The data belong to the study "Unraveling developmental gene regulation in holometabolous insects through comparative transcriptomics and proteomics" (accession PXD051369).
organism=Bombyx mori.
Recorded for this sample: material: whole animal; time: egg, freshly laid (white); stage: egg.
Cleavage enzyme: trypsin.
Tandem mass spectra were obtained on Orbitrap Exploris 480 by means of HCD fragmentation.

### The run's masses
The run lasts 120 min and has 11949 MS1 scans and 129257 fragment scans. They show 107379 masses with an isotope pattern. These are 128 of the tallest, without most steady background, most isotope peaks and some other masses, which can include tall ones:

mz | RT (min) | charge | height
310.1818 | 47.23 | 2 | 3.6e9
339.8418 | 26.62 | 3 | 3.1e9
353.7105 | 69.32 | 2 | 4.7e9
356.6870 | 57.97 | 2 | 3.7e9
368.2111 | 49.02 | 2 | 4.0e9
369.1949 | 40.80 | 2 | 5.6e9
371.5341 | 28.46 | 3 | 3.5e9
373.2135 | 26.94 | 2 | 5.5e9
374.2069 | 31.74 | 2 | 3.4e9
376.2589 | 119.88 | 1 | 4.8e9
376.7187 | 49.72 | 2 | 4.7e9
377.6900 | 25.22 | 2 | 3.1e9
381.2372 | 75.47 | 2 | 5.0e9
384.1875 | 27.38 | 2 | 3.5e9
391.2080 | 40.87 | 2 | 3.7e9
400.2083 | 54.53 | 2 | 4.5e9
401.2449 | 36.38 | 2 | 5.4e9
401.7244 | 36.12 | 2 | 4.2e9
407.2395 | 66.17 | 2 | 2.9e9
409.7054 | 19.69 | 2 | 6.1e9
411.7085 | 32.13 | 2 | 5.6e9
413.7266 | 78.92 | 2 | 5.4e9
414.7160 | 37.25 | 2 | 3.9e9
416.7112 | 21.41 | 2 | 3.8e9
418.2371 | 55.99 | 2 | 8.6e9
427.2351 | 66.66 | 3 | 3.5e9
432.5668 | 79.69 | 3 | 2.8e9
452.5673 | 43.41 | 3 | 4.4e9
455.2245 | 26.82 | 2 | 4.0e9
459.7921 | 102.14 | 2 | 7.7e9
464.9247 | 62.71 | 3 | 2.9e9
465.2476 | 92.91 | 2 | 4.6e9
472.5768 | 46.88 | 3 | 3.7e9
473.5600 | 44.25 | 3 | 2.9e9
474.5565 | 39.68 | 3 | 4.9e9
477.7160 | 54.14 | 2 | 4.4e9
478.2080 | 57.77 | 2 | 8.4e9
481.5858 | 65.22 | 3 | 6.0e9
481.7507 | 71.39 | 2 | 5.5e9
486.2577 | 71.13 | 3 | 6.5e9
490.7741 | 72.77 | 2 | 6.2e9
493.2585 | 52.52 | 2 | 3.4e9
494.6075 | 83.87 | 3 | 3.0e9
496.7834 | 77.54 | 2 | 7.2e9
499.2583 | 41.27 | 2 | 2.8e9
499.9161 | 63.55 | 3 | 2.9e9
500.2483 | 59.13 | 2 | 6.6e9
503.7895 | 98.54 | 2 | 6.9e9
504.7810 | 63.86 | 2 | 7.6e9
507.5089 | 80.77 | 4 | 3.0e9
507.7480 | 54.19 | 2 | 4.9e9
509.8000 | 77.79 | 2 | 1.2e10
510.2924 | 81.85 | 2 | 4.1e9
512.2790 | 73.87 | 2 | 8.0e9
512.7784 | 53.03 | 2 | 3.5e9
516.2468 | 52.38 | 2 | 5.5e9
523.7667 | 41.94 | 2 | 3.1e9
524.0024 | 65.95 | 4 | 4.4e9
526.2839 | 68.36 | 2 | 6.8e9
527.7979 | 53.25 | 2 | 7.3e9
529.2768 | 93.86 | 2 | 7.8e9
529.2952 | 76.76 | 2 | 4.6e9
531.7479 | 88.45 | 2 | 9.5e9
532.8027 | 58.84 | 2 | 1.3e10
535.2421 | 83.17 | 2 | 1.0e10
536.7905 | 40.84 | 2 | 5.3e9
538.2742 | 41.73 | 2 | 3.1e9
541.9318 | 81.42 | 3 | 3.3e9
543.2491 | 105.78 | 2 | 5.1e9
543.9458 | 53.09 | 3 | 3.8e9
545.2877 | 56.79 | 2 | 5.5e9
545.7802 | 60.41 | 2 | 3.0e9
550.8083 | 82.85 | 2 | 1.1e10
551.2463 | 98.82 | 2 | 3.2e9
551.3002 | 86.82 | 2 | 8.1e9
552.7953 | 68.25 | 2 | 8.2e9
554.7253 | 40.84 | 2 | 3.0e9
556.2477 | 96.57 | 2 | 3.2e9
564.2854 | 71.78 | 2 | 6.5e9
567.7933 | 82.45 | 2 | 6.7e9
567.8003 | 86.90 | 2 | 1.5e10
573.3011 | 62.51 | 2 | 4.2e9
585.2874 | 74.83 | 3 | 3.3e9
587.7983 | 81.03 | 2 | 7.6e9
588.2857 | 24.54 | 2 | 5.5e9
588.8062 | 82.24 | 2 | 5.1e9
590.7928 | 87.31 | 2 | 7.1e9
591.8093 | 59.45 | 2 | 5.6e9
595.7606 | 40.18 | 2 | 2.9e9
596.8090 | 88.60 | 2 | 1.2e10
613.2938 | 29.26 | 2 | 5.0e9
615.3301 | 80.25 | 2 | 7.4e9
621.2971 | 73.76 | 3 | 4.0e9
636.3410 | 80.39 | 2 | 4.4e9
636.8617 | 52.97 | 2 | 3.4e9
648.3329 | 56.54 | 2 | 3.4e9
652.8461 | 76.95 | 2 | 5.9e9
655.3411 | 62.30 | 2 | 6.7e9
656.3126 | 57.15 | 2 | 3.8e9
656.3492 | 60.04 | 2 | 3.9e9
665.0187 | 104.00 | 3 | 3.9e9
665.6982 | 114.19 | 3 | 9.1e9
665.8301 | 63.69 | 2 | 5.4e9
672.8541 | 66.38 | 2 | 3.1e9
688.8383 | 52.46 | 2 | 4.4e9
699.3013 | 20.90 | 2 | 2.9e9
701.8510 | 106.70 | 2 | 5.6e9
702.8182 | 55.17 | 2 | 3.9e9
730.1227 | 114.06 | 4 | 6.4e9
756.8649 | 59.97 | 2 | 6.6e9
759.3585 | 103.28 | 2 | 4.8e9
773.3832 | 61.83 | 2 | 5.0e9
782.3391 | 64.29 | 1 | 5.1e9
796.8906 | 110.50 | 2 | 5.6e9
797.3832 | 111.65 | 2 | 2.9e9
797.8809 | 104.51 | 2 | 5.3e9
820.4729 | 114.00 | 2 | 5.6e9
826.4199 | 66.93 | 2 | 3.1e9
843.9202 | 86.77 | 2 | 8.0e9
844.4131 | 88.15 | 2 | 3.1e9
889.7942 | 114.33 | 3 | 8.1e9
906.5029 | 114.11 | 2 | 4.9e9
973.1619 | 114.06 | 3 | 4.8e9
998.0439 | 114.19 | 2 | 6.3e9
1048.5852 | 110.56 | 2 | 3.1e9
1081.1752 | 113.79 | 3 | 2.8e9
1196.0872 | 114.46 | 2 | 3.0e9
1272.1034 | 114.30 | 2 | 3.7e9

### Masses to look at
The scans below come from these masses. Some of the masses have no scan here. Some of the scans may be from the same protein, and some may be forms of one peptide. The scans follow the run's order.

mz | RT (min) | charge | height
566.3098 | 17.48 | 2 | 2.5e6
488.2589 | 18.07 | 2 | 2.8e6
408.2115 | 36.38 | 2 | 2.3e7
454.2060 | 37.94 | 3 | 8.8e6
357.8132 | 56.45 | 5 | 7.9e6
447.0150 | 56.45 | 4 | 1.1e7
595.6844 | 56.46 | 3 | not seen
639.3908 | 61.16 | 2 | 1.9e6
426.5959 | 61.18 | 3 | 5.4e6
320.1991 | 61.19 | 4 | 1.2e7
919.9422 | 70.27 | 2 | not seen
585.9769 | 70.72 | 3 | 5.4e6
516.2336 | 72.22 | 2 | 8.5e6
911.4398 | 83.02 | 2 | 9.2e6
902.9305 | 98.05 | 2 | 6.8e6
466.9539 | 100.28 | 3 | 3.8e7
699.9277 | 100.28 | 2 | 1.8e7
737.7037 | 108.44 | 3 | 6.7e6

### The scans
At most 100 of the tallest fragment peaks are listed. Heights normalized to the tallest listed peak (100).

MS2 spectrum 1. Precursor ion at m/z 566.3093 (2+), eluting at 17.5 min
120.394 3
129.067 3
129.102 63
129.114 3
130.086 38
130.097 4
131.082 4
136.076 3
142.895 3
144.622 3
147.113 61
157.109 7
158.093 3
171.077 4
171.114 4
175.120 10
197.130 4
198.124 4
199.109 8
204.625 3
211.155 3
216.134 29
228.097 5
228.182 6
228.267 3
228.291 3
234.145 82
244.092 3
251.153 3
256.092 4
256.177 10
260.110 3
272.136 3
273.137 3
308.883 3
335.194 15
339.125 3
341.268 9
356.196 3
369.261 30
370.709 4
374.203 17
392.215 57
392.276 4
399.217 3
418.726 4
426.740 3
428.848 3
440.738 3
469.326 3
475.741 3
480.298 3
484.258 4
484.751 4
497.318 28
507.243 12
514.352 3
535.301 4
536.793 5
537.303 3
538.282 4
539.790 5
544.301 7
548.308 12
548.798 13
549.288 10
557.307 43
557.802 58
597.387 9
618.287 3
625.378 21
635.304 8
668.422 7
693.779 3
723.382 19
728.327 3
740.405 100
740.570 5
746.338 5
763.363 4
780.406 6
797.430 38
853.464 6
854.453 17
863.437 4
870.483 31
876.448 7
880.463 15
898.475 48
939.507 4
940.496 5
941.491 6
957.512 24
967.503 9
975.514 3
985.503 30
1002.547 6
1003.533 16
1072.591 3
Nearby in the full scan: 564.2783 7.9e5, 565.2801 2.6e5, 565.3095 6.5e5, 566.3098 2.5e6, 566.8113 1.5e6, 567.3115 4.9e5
Peptide: RVIQQDGTSK (99%)
Protein: DnaJ-5 (H6VTP5)
Fragment annotation: y1-H2O 129.102; a1 129.114; y1-NH3 130.086; y1 147.113; y2-H2O 216.134; a2 228.182; y2 234.145; internal QD 244.092; b2 256.177; y3 335.194; a3 341.268; b3 369.261; b6^2 370.709; y4-H2O 374.203; y4 392.215; b7^2 399.217; b8-H2O^2 440.738; a4 469.326; b4-NH3 480.298; b9-H2O^2 484.258; b4 497.318; y5 507.243; prec-H2O^2 557.307; prec-NH3^2 557.802; a5 597.387; b5 625.378; y6 635.304; b6-NH3 723.382; b6 740.405; y7-NH3 746.338; y7 763.363; b7-NH3 780.406; b7 797.430; a8 870.483; y8 876.448; b8-H2O 880.463; b8 898.475; y9-H2O 957.512; b9-H2O 967.503; y9 975.514; b9 985.503

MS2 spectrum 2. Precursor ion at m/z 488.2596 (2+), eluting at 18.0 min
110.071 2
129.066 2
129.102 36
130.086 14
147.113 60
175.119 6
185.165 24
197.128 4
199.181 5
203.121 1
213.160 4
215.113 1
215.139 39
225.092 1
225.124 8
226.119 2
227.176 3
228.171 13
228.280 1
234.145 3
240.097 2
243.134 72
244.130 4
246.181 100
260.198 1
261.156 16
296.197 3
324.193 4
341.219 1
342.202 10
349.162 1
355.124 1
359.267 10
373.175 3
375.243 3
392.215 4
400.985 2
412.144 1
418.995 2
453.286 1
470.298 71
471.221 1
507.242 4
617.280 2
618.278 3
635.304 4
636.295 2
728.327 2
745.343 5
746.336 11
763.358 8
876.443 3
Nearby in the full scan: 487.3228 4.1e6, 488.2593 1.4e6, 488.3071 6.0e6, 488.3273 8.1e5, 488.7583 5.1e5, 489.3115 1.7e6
Relative to scan 1, this peptide measures about 156.10 Da lighter. The peaks in common include scan 1's y1, y2, y4, y5, y6, y7 and y8. Moved by the same mass: scan 1's b3 to 213.160 (b2 here), b4 to 341.219 (b3 here).
Peptide: VIQQDGTSK (99%)
Protein: DnaJ-5 (H6VTP5)
Fragment annotation: y1-H2O 129.102; y1-NH3 130.086; y1 147.113; a2 185.165; b2 213.160; y2 234.145; b3-NH3 324.193; b3 341.219; y7-H2O^2 373.175; y4 392.215; y5 507.242; y6-NH3 618.278; y6 635.304; y7-H2O 745.343; y7-NH3 746.336; y7 763.358; y8 876.443

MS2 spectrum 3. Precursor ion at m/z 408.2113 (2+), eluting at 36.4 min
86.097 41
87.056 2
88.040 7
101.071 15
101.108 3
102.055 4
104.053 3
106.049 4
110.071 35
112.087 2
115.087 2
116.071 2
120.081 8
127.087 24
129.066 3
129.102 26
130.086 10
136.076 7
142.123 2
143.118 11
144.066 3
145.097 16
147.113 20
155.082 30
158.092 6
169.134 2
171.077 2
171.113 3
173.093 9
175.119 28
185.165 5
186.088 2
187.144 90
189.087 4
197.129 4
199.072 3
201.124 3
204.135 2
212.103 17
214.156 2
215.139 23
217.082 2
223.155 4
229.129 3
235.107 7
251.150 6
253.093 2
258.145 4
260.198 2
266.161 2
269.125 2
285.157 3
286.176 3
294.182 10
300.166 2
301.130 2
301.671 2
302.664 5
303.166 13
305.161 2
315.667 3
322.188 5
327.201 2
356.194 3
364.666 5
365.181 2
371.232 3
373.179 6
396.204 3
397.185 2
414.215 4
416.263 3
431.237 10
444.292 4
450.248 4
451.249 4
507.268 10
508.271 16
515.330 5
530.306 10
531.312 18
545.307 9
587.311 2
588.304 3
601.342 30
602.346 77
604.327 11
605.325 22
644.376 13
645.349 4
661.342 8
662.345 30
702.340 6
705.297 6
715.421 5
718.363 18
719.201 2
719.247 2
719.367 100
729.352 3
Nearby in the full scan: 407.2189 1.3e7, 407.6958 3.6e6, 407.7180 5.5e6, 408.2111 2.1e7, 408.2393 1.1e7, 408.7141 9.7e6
Peptide: PGGPGGAFR (99%)
Protein: DnaJ-5 (H6VTP5)
Fragment annotation: R-NH3 immonium 112.087; F immonium 120.081; a2 127.087; b2 155.082; y1-NH3 158.092; y1 175.119; b3 212.103; y6^2 302.664; y2-NH3 305.161; y2 322.188; y4 450.248; y5 507.268; y6 604.327; y7 661.342; y8 718.363

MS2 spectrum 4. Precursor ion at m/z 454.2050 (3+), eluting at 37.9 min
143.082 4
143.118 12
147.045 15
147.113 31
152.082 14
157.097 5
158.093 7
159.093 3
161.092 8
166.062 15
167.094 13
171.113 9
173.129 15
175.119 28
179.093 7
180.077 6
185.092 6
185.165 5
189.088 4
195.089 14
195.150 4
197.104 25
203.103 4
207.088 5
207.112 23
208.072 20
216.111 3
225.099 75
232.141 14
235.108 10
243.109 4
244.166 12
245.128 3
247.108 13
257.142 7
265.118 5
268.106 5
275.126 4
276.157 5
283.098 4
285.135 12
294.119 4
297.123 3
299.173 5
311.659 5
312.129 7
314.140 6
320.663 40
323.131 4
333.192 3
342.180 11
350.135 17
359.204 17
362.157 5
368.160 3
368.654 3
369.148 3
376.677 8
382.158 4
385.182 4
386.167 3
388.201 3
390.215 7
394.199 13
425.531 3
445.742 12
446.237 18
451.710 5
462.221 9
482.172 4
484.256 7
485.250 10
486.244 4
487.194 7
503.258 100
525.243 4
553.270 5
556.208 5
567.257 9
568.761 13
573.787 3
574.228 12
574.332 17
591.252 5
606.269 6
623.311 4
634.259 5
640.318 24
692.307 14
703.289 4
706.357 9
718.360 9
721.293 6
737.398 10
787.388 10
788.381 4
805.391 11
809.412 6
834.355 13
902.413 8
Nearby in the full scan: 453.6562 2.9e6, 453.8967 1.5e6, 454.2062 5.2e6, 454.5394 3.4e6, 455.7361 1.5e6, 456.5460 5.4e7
Peptide: SHSFDFHGSPSR (99%)
Protein: DnaJ-5 (H6VTP5)
Fragment annotation: internal SP-CO 157.097; y1-NH3 158.093; internal HG-CO 167.094; y1 175.119; internal SP 185.092; internal HG 195.089; a2 197.104; b2-H2O 207.088; internal SF-CO 207.112; b2 225.099; internal SF 235.108; y2-NH3 245.128; internal FH-CO 257.142; internal FH 285.135; b3-H2O 294.119; y6-H2O^2 311.659; b3 312.129; y6^2 320.663; y3-NH3 342.180; internal SFD 350.135; y3 359.204; y7^2 394.199; y4 446.237; y8^2 451.710; y5-H2O 485.250; internal HSFD 487.194; y5 503.258; y9^2 525.243; y10^2 568.761; b5 574.228; y6 640.318; b6-H2O 703.289; b6 721.293; y7 787.388; y8 902.413
Likely co-fragmented peptide: AVQNAAITEGEEK, charge 3, m/z 453.90; its peaks: y1 147.113; b2 171.113; y2 276.157; b3 299.173; y4 462.221; b5 484.256; y6 692.307; y7 805.391

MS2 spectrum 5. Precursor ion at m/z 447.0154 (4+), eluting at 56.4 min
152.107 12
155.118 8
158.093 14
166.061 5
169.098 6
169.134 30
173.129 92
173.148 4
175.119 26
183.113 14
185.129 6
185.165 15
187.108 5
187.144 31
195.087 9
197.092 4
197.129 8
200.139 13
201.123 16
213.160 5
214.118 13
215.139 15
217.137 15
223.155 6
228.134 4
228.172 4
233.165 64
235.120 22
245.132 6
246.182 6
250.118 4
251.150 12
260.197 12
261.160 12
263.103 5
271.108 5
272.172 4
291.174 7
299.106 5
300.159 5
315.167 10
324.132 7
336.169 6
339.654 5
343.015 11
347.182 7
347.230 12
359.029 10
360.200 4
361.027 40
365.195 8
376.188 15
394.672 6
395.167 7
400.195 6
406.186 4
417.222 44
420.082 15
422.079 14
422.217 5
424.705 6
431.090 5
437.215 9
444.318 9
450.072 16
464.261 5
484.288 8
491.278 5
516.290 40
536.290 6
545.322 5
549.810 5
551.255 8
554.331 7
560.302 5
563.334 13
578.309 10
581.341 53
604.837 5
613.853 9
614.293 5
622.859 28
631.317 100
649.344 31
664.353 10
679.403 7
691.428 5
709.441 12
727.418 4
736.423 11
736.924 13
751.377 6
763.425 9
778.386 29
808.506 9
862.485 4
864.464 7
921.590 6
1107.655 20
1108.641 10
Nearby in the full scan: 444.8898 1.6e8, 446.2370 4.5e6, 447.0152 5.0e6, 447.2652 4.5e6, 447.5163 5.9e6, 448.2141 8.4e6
Peptide: LTVNLHGEIVKPHTVK (99%)
Protein: DnaJ-5 (H6VTP5)
Fragment annotation: a2 187.144; b2-H2O 197.129; b2 215.139; y2-H2O 228.172; y2 246.182; y5^2 291.174; internal GEI 300.159; internal TVN 315.167; internal HGE 324.132; internal PHT 336.169; y3 347.230; internal NLH 365.195; internal NLHG 422.217; internal LHGE 437.215; internal VNLH 464.261; y4 484.288; y10-H2O^2 545.322; y10^2 554.331; y5-H2O 563.334; y5 581.341; y11-H2O^2 613.853; y11^2 622.859; y12^2 679.403; y6-H2O 691.428; y6 709.441; y13-H2O^2 727.418; y13^2 736.423; y13^2 M+1 736.924; y7 808.506; b8 864.464; y8 921.590; y10 1107.655

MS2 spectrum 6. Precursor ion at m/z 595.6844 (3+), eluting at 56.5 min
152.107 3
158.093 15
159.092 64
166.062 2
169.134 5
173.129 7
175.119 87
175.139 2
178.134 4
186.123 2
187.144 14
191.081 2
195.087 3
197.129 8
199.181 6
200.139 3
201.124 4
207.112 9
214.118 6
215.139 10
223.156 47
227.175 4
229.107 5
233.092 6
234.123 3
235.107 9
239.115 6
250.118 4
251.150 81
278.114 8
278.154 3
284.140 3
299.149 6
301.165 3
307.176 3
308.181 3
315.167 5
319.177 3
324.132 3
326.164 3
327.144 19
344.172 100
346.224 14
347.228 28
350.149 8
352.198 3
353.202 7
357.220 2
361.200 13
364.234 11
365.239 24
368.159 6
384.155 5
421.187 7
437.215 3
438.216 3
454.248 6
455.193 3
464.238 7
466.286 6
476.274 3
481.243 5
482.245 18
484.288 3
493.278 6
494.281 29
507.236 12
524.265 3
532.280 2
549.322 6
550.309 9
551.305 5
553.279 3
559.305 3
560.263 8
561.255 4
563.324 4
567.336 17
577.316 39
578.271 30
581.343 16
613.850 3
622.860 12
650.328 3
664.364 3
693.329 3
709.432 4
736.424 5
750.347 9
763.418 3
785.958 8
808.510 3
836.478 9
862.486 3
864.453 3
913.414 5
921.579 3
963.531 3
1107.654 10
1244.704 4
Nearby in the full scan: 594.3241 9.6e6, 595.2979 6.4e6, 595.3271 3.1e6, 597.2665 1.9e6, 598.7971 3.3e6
The same neutral mass as scan 5, in a different charge state and at about the same time. Recurring here: that scan's y4, y5, y6, y7, y8, y10, y11^2 and y13^2.
Peptide: LTVNLHGEIVKPHTVK (90%)
Protein: DnaJ-5 (H6VTP5)
Fragment annotation: a2 187.144; b2-H2O 197.129; b2 215.139; y3 347.228; y4-H2O 466.286; y4 484.288; y5-H2O 563.324; y5 581.343; y11-H2O^2 613.850; y11^2 622.860; y6 709.432; y13^2 736.424; y14^2 785.958; y7 808.510; y15^2 836.478; b8 864.453; y8 921.579; y10 1107.654; y11 1244.704

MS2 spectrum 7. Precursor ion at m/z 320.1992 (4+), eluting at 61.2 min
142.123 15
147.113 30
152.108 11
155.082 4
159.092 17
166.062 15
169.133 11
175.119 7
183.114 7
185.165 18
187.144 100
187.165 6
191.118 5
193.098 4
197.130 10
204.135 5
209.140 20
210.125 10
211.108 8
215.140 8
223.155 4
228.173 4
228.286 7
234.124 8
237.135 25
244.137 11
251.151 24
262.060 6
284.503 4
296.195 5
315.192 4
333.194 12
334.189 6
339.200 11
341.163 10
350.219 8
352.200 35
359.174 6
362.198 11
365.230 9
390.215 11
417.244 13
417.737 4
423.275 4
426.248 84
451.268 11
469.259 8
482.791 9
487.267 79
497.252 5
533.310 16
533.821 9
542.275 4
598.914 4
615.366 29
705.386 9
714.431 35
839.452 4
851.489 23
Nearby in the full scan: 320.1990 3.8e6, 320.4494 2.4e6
Peptide: VLTIHVKPGWK (99%)
Protein: DnaJ-5 (H6VTP5)
Fragment annotation: y1 147.113; internal PG 155.082; W immonium 159.092; a2 185.165; internal LT-CO 187.144; internal LT-H2O 197.130; internal HV-CO 209.140; internal LT 215.140; internal IH-CO 223.155; internal VK 228.173; internal HV 237.135; y4^2 244.137; internal IH 251.151; y7^3 284.503; b3-H2O 296.195; y2 333.194; internal TIH-H2O 334.189; internal PGW 341.163; internal IHV 350.219; internal TIH 352.200; internal HVK 365.230; y3 390.215; y7-NH3^2 417.737; y7^2 426.248; internal TIHV 451.268; y4-H2O 469.259; y8^2 482.791; y4 487.267; y9^2 533.310; y5 615.366; y6 714.431; y7 851.489

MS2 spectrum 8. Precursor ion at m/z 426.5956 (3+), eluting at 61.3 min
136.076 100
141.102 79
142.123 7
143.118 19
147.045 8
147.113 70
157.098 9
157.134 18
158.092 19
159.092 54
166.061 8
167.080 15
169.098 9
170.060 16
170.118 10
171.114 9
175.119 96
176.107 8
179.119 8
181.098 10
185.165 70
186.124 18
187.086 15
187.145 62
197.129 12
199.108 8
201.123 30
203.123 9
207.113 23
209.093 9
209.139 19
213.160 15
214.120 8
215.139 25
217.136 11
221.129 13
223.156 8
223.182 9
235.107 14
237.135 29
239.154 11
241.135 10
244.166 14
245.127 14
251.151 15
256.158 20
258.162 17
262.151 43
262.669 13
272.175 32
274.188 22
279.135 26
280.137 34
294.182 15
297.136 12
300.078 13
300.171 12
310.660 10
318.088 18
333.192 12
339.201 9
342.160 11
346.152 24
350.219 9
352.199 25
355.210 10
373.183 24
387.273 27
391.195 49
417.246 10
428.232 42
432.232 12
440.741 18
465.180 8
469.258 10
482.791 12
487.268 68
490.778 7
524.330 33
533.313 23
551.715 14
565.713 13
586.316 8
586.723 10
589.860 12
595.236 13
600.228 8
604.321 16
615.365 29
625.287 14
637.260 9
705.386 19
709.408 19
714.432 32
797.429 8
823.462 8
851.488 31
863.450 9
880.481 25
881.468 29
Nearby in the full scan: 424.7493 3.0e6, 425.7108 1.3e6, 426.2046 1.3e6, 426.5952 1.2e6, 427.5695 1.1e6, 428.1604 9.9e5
Same neutral mass as scan 7, in a different charge state and at about the same time. The peaks in common include scan 7's y1, y2, y4, y5, y6, y7, y8^2 and y9^2.
Peptide: VLTIHVKPGWK (99%)
Protein: DnaJ-5 (H6VTP5)
Fragment annotation: y1 147.113; W immonium 159.092; a2 185.165; b2 213.160; y2 333.192; internal IHV 350.219; internal TIH 352.199; y3-NH3 373.183; y4-H2O 469.258; y8^2 482.791; y4 487.268; y9^2 533.313; y10^2 589.860; y5 615.365; y6 714.432; y7 851.488
Likely co-fragmented peptide: LWVGNGQHIVR, charge 3, m/z 426.91; its peaks: y1 175.119; y2 274.188; b2 300.171; y3 387.273; y4 524.330; y6 709.408; y8 880.481

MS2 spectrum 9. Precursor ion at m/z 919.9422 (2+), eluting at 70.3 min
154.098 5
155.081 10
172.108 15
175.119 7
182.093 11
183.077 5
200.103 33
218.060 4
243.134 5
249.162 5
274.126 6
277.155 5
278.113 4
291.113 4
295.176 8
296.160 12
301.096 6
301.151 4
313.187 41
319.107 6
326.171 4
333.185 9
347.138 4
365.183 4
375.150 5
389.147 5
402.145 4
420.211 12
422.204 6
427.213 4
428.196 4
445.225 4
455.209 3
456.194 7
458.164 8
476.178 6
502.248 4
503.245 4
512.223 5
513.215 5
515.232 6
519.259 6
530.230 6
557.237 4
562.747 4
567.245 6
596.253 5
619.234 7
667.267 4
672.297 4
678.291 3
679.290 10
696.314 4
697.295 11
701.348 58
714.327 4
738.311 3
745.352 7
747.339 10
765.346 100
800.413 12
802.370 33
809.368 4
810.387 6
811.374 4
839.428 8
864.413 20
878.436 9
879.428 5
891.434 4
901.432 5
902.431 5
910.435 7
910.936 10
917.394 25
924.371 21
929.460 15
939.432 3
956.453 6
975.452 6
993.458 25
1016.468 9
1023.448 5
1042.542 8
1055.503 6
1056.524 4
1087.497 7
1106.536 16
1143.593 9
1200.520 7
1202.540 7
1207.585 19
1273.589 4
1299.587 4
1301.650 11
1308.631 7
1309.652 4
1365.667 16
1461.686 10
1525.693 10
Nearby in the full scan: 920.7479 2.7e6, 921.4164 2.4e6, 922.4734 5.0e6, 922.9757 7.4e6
Peptide: QALC[Carbamidomethyl]GTTIEVPTM[Oxidation]SGEK with an M+1 precursor (99%)
Protein: DnaJ-5 (H6VTP5)
Fragment annotation: a2 172.108; b2-H2O 182.093; b2-NH3 183.077; b2 200.103; internal C[Carbamidomethyl]G 218.060; internal IE 243.134; b3-H2O 295.176; b3-NH3 296.160; internal C[Carbamidomethyl]GT-H2O 301.096; b3 313.187; internal C[Carbamidomethyl]GT 319.107; internal EVP 326.171; y4 420.211; b4-H2O 455.209; b4-NH3 456.194; y5-CH4SO 503.245; b5-H2O 512.223; b5-NH3 513.215; y5 567.245; y7-CH4SO 701.348; b7-H2O 714.327; y7-H2O 747.339; y7 765.346; y8-CH4SO 800.413; y15-NH3^2 811.374; y8 864.413; prec-H2O^2 910.435; prec-NH3^2 910.936; y9-CH4SO 929.460; b9-H2O 956.453; y9-H2O 975.452; y9 993.458; y10-CH4SO 1042.542; b10-H2O 1055.503; y10 1106.536; y11-CH4SO 1143.593; y11 1207.585; y12 1308.631; y13 1365.667; y14-CH4SO 1461.686; y14 1525.693

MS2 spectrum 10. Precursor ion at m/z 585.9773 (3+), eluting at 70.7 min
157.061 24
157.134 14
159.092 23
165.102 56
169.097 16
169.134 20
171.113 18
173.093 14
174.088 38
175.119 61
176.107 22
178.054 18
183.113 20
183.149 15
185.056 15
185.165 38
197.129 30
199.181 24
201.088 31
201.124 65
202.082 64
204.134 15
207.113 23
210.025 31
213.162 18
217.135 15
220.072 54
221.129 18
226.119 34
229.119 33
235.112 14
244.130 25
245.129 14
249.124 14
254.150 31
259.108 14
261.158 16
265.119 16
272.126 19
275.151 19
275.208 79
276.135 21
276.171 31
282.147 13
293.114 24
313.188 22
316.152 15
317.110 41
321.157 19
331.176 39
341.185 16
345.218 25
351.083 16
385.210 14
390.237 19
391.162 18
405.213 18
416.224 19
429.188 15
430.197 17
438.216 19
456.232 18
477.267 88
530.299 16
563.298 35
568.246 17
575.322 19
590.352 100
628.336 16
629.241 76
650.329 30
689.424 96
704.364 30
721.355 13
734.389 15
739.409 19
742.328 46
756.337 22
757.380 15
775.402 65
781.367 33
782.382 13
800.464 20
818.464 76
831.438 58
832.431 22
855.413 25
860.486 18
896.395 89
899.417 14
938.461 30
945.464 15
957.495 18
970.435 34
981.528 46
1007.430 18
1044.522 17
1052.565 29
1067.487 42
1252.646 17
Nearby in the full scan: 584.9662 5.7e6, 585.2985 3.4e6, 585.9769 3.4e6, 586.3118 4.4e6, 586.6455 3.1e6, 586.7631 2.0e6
Peptide: FKEVAEAYEVLSDKK (99%)
Protein: DnaJ-5 (H6VTP5)
Fragment annotation: b4-NH3^2 244.130; internal AEA 272.126; y2 275.208; b2 276.171; internal LSD 316.152; y6^2 345.218; y3 390.237; b3 405.213; y4 477.267; b5 575.322; y5 590.352; y6 689.424; b6 704.364; b7 775.402; y7 818.464; b8 938.461; y8 981.528; y9 1052.565; y11 1252.646

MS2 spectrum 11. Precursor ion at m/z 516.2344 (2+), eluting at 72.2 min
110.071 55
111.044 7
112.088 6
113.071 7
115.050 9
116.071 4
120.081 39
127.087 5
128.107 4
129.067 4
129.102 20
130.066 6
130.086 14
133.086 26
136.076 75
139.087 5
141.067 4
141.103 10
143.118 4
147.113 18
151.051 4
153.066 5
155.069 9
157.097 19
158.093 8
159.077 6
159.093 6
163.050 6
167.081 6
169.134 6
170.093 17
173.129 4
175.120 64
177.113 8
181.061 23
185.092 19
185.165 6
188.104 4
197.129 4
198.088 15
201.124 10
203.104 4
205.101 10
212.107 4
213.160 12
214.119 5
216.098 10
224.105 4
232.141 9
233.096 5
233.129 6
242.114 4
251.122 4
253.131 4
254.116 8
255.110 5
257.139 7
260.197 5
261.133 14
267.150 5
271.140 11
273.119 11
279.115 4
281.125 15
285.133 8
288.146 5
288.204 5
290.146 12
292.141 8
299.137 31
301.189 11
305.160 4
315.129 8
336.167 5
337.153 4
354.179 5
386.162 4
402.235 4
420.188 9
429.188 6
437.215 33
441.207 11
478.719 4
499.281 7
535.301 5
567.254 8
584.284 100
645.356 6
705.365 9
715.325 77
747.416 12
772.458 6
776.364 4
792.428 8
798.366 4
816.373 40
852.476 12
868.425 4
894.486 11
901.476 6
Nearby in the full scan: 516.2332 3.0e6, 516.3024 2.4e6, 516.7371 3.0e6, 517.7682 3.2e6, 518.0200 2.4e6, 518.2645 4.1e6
Peptide: GGTTMFFDR (99%)
Protein: DnaJ-5 (H6VTP5)
Fragment annotation: R-NH3 immonium 112.088; b2 115.050; F immonium 120.081; y1-NH3 158.093; y1 175.120; a3 188.104; b3-H2O 198.088; b3 216.098; y2-NH3 273.119; y2 290.146; b4-H2O 299.137; y3-NH3 420.188; y3 437.215; y8-H2O^2 478.719; y4-NH3 567.254; y4 584.284; y5 715.325; y6-H2O 798.366; y6 816.373

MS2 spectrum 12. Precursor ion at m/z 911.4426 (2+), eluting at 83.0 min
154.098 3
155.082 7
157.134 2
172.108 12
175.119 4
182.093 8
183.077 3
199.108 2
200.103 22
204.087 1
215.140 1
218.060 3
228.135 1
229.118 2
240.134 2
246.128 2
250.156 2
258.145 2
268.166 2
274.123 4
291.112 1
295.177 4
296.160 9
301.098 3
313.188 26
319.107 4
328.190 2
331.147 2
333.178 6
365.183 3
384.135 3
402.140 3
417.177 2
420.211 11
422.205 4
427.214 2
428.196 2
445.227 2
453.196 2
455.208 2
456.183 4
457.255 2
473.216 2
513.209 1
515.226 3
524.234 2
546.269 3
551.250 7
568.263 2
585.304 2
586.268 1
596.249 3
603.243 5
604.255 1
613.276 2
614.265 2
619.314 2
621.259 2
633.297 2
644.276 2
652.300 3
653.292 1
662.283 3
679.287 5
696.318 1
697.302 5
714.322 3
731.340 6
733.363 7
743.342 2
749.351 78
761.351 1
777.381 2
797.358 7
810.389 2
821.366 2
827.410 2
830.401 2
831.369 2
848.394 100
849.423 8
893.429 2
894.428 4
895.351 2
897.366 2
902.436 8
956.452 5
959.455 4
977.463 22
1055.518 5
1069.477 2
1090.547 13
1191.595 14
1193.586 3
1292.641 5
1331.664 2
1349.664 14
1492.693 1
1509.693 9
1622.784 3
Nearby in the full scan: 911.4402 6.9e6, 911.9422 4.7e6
Peptide: QALC[Carbamidomethyl]GTTIEVPTMSGEK (99%)
Protein: DnaJ-5 (H6VTP5)
Fragment annotation: a2 172.108; b2-H2O 182.093; b2-NH3 183.077; internal PT 199.108; b2 200.103; internal TI 215.140; internal C[Carbamidomethyl]G 218.060; internal EV 229.118; internal LC[Carbamidomethyl]-CO 246.128; y2-H2O 258.145; internal LC[Carbamidomethyl] 274.123; b3-H2O 295.177; b3-NH3 296.160; internal C[Carbamidomethyl]GT-H2O 301.098; b3 313.188; internal C[Carbamidomethyl]GT 319.107; y3 333.178; y4 420.211; a4 445.227; b4-H2O 455.208; b4 473.216; b5-NH3 513.209; y5 551.250; internal PTMSGE 603.243; b6-H2O 613.276; b6-NH3 614.265; y6 652.300; b7-H2O 714.322; y7-H2O 731.340; y7 749.351; b8-H2O 827.410; prec-H2O^2 902.436; b9-H2O 956.452; y9-H2O 959.455; y9 977.463; b10-H2O 1055.518; y10 1090.547; y11 1191.595; y12 1292.641; y13-H2O 1331.664; y13 1349.664; y14 1509.693; y15 1622.784

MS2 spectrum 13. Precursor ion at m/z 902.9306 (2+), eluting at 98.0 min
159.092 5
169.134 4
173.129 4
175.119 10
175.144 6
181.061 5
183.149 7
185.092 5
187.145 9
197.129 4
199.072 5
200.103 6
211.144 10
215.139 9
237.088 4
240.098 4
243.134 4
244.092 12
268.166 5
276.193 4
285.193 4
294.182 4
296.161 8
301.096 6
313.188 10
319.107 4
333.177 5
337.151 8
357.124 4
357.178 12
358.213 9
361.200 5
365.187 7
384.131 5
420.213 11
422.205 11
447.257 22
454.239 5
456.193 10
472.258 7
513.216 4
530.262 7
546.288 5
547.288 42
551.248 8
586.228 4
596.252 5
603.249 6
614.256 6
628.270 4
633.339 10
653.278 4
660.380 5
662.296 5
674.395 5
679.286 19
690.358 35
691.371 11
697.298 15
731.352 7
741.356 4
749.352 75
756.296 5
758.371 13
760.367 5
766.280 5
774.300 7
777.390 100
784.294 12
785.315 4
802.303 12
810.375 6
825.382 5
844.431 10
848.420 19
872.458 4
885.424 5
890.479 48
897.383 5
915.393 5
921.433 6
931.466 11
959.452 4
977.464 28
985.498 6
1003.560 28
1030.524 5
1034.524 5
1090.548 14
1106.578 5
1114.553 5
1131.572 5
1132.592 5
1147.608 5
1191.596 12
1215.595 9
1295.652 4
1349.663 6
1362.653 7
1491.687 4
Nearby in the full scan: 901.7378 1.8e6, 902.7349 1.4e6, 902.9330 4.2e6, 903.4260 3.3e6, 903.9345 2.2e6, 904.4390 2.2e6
Against scan 12, this peptide measures about 17.02 Da lighter. The peaks in common include scan 12's y3, y4, y5, y7, y9, y10, y11 and y13. Moved by the same mass: scan 12's b3 to 296.161, b4 to 456.193.
Peptide: [Gln->pyro-Glu]-QALC[Carbamidomethyl]GTTIEVPTMSGEK (99%)
Protein: DnaJ-5 (H6VTP5)
Fragment annotation: a3 268.166; b3 296.161; internal C[Carbamidomethyl]GT-H2O 301.096; internal C[Carbamidomethyl]GT 319.107; y3 333.177; y4 420.213; b4 456.193; b5 513.216; y5 551.248; b6-H2O 596.252; internal PTMSGE 603.249; b6 614.256; b7-H2O 697.298; y7 749.352; b8-H2O 810.375; y8 848.420; y9-H2O 959.452; y9 977.464; y10 1090.548; y11 1191.596; y13 1349.663; y14-H2O 1491.687
Likely co-fragmented peptide: AAGLEFTENLPDIEER, charge 2, m/z 902.44; its peaks: y1 175.119; b3 200.103; b4 313.188; y4 546.288; y6 758.371; y8 985.498; y10 1215.595; y11 1362.653

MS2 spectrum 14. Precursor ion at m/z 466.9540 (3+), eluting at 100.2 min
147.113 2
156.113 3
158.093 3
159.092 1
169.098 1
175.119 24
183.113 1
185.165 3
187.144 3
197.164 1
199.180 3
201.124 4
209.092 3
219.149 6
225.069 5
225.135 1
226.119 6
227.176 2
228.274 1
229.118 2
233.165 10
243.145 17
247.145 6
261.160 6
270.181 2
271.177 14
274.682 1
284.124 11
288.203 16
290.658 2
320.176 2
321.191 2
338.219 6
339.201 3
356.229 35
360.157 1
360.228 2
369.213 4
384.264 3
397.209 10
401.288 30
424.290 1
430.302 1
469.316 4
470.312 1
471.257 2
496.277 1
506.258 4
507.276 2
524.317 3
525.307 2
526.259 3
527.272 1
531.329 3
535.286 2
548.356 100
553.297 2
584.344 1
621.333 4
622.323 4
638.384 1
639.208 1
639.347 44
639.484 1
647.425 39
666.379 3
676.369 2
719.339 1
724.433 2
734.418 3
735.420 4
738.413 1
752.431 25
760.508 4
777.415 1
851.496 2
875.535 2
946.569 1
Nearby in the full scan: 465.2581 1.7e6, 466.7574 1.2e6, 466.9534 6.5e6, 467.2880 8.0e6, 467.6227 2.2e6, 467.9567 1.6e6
Peptide: NKIPADIVFIIR (99%)
Protein: DnaJ-5 (H6VTP5)
Fragment annotation: y1-NH3 158.093; internal PA 169.098; y1 175.119; internal II-CO 199.180; internal DI-CO 201.124; internal VF-CO 219.149; b2-H2O 225.135; b2-NH3 226.119; internal II 227.176; internal DI 229.118; internal FI-CO 233.165; b2 243.145; internal VF 247.145; internal FI 261.160; y2-NH3 271.177; y4^2 274.682; internal PAD 284.124; y2 288.203; b6^2 320.176; b3-H2O 338.219; b3-NH3 339.201; b3 356.229; internal IVF 360.228; y3-NH3 384.264; internal IPAD 397.209; y3 401.288; internal PADIV 496.277; b5 524.317; y4-NH3 531.329; y4 548.356; b6-H2O 621.333; b6-NH3 622.323; b6 639.347; y5 647.425; a7 724.433; b7-H2O 734.418; b7 752.431; y6 760.508; b8 851.496; y7 875.535; y8 946.569

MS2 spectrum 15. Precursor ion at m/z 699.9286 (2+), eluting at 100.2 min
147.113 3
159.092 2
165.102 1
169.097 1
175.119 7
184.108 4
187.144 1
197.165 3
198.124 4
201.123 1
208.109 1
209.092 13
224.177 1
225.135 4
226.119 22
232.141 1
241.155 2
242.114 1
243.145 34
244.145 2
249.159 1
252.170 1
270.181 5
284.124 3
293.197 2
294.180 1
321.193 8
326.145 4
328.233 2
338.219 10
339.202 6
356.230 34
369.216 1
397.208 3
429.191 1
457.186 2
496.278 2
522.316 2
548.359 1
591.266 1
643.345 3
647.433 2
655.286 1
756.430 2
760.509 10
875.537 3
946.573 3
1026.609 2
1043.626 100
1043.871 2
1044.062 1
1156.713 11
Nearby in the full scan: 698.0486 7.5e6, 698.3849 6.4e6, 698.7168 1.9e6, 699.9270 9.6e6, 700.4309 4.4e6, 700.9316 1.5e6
Same neutral mass as scan 14, in a different charge state and at about the same time. The peaks in common include scan 14's b2, b3, y1, y4, y6, y7 and y8.
Peptide: NKIPADIVFIIR (99%)
Protein: DnaJ-5 (H6VTP5)
Fragment annotation: internal PA 169.097; y1 175.119; b2-H2O 225.135; b2-NH3 226.119; b2 243.145; internal PAD 284.124; a3 328.233; b3-H2O 338.219; b3-NH3 339.202; b3 356.230; internal IPAD 397.208; internal PADIV 496.278; y9^2 522.316; y4 548.359; internal PADIVF 643.345; y6 760.509; y7 875.537; y8 946.573; y9-NH3 1026.609; y9 1043.626; y10 1156.713

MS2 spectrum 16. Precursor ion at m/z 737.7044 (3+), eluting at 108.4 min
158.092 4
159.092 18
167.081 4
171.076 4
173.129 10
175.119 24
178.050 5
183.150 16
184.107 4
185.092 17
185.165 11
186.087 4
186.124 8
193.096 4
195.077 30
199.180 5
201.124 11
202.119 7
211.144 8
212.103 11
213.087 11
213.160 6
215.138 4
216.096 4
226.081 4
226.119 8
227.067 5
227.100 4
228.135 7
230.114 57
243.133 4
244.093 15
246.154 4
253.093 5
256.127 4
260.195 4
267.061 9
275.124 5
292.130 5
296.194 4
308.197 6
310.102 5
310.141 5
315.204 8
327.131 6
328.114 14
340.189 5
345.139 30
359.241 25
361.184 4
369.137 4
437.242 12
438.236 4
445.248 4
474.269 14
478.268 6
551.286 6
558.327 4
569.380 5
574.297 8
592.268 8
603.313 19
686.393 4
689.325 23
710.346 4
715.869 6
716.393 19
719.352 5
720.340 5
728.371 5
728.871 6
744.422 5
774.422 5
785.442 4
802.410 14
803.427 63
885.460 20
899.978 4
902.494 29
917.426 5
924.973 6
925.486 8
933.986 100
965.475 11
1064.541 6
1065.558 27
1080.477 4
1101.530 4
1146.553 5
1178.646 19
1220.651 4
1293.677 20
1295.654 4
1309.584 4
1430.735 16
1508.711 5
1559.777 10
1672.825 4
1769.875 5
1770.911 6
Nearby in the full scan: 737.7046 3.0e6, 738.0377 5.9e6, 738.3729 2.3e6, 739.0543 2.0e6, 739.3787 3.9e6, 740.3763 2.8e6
Peptide: TQDPPIEHDLYVSLEDIAR (99%)
Protein: DnaJ-5 (H6VTP5)
Fragment annotation: y1-NH3 158.092; internal SL-CO 173.129; y1 175.119; internal PI-CO 183.150; internal SL 201.124; a2 202.119; internal PI 211.144; b2-H2O 212.103; b2-NH3 213.087; internal IE-CO 215.138; internal QD-CO 216.096; b2 230.114; internal IE 243.133; internal QD 244.093; y2 246.154; internal HD 253.093; internal PPI 308.197; internal DPP 310.141; b3-H2O 327.131; b3-NH3 328.114; internal PIE 340.189; b3 345.139; y3 359.241; internal PPIE 437.242; y4 474.269; internal PPIEH 574.297; y5 603.313; internal PPIEHD 689.325; y12^2 715.869; y6 716.393; y7 803.427; y15^2 885.460; y8 902.494; y16-H2O^2 924.973; y16-NH3^2 925.486; y16^2 933.986; y9 1065.558; b10 1146.553; y10 1178.646; y11 1293.677; y12 1430.735; y13 1559.777

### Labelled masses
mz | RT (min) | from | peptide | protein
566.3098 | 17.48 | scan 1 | RVIQQDGTSK | DnaJ-5 (H6VTP5)
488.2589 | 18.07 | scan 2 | VIQQDGTSK | DnaJ-5 (H6VTP5)
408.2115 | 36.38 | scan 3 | PGGPGGAFR | DnaJ-5 (H6VTP5)
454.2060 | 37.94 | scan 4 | SHSFDFHGSPSR | DnaJ-5 (H6VTP5)
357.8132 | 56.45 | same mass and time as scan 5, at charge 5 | LTVNLHGEIVKPHTVK | DnaJ-5 (H6VTP5)
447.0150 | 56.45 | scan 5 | LTVNLHGEIVKPHTVK | DnaJ-5 (H6VTP5)
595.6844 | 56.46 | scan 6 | LTVNLHGEIVKPHTVK | DnaJ-5 (H6VTP5)
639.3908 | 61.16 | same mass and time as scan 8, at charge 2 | VLTIHVKPGWK | DnaJ-5 (H6VTP5)
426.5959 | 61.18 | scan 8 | VLTIHVKPGWK | DnaJ-5 (H6VTP5)
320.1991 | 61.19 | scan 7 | VLTIHVKPGWK | DnaJ-5 (H6VTP5)
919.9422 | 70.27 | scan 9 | QALC[Carbamidomethyl]GTTIEVPTM[Oxidation]SGEK with an M+1 precursor | DnaJ-5 (H6VTP5)
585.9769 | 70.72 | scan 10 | FKEVAEAYEVLSDKK | DnaJ-5 (H6VTP5)
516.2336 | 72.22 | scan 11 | GGTTMFFDR | DnaJ-5 (H6VTP5)
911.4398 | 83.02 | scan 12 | QALC[Carbamidomethyl]GTTIEVPTMSGEK | DnaJ-5 (H6VTP5)
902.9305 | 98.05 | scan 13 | [Gln->pyro-Glu]-QALC[Carbamidomethyl]GTTIEVPTMSGEK | DnaJ-5 (H6VTP5)
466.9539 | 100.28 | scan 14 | NKIPADIVFIIR | DnaJ-5 (H6VTP5)
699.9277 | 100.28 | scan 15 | NKIPADIVFIIR | DnaJ-5 (H6VTP5)
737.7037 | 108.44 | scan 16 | TQDPPIEHDLYVSLEDIAR | DnaJ-5 (H6VTP5)

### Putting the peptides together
- Scans 1, 2, 3, 4, 5, 6, 7, 8, 9, 10, 11, 12, 13, 14, 15 and 16: 11 peptides of DnaJ-5 (H6VTP5). These scans cover residues 45-59, 119-127, 146-166, 170-188, 199-208, 213-223, 239-250 and 274-306 of its 351 residues.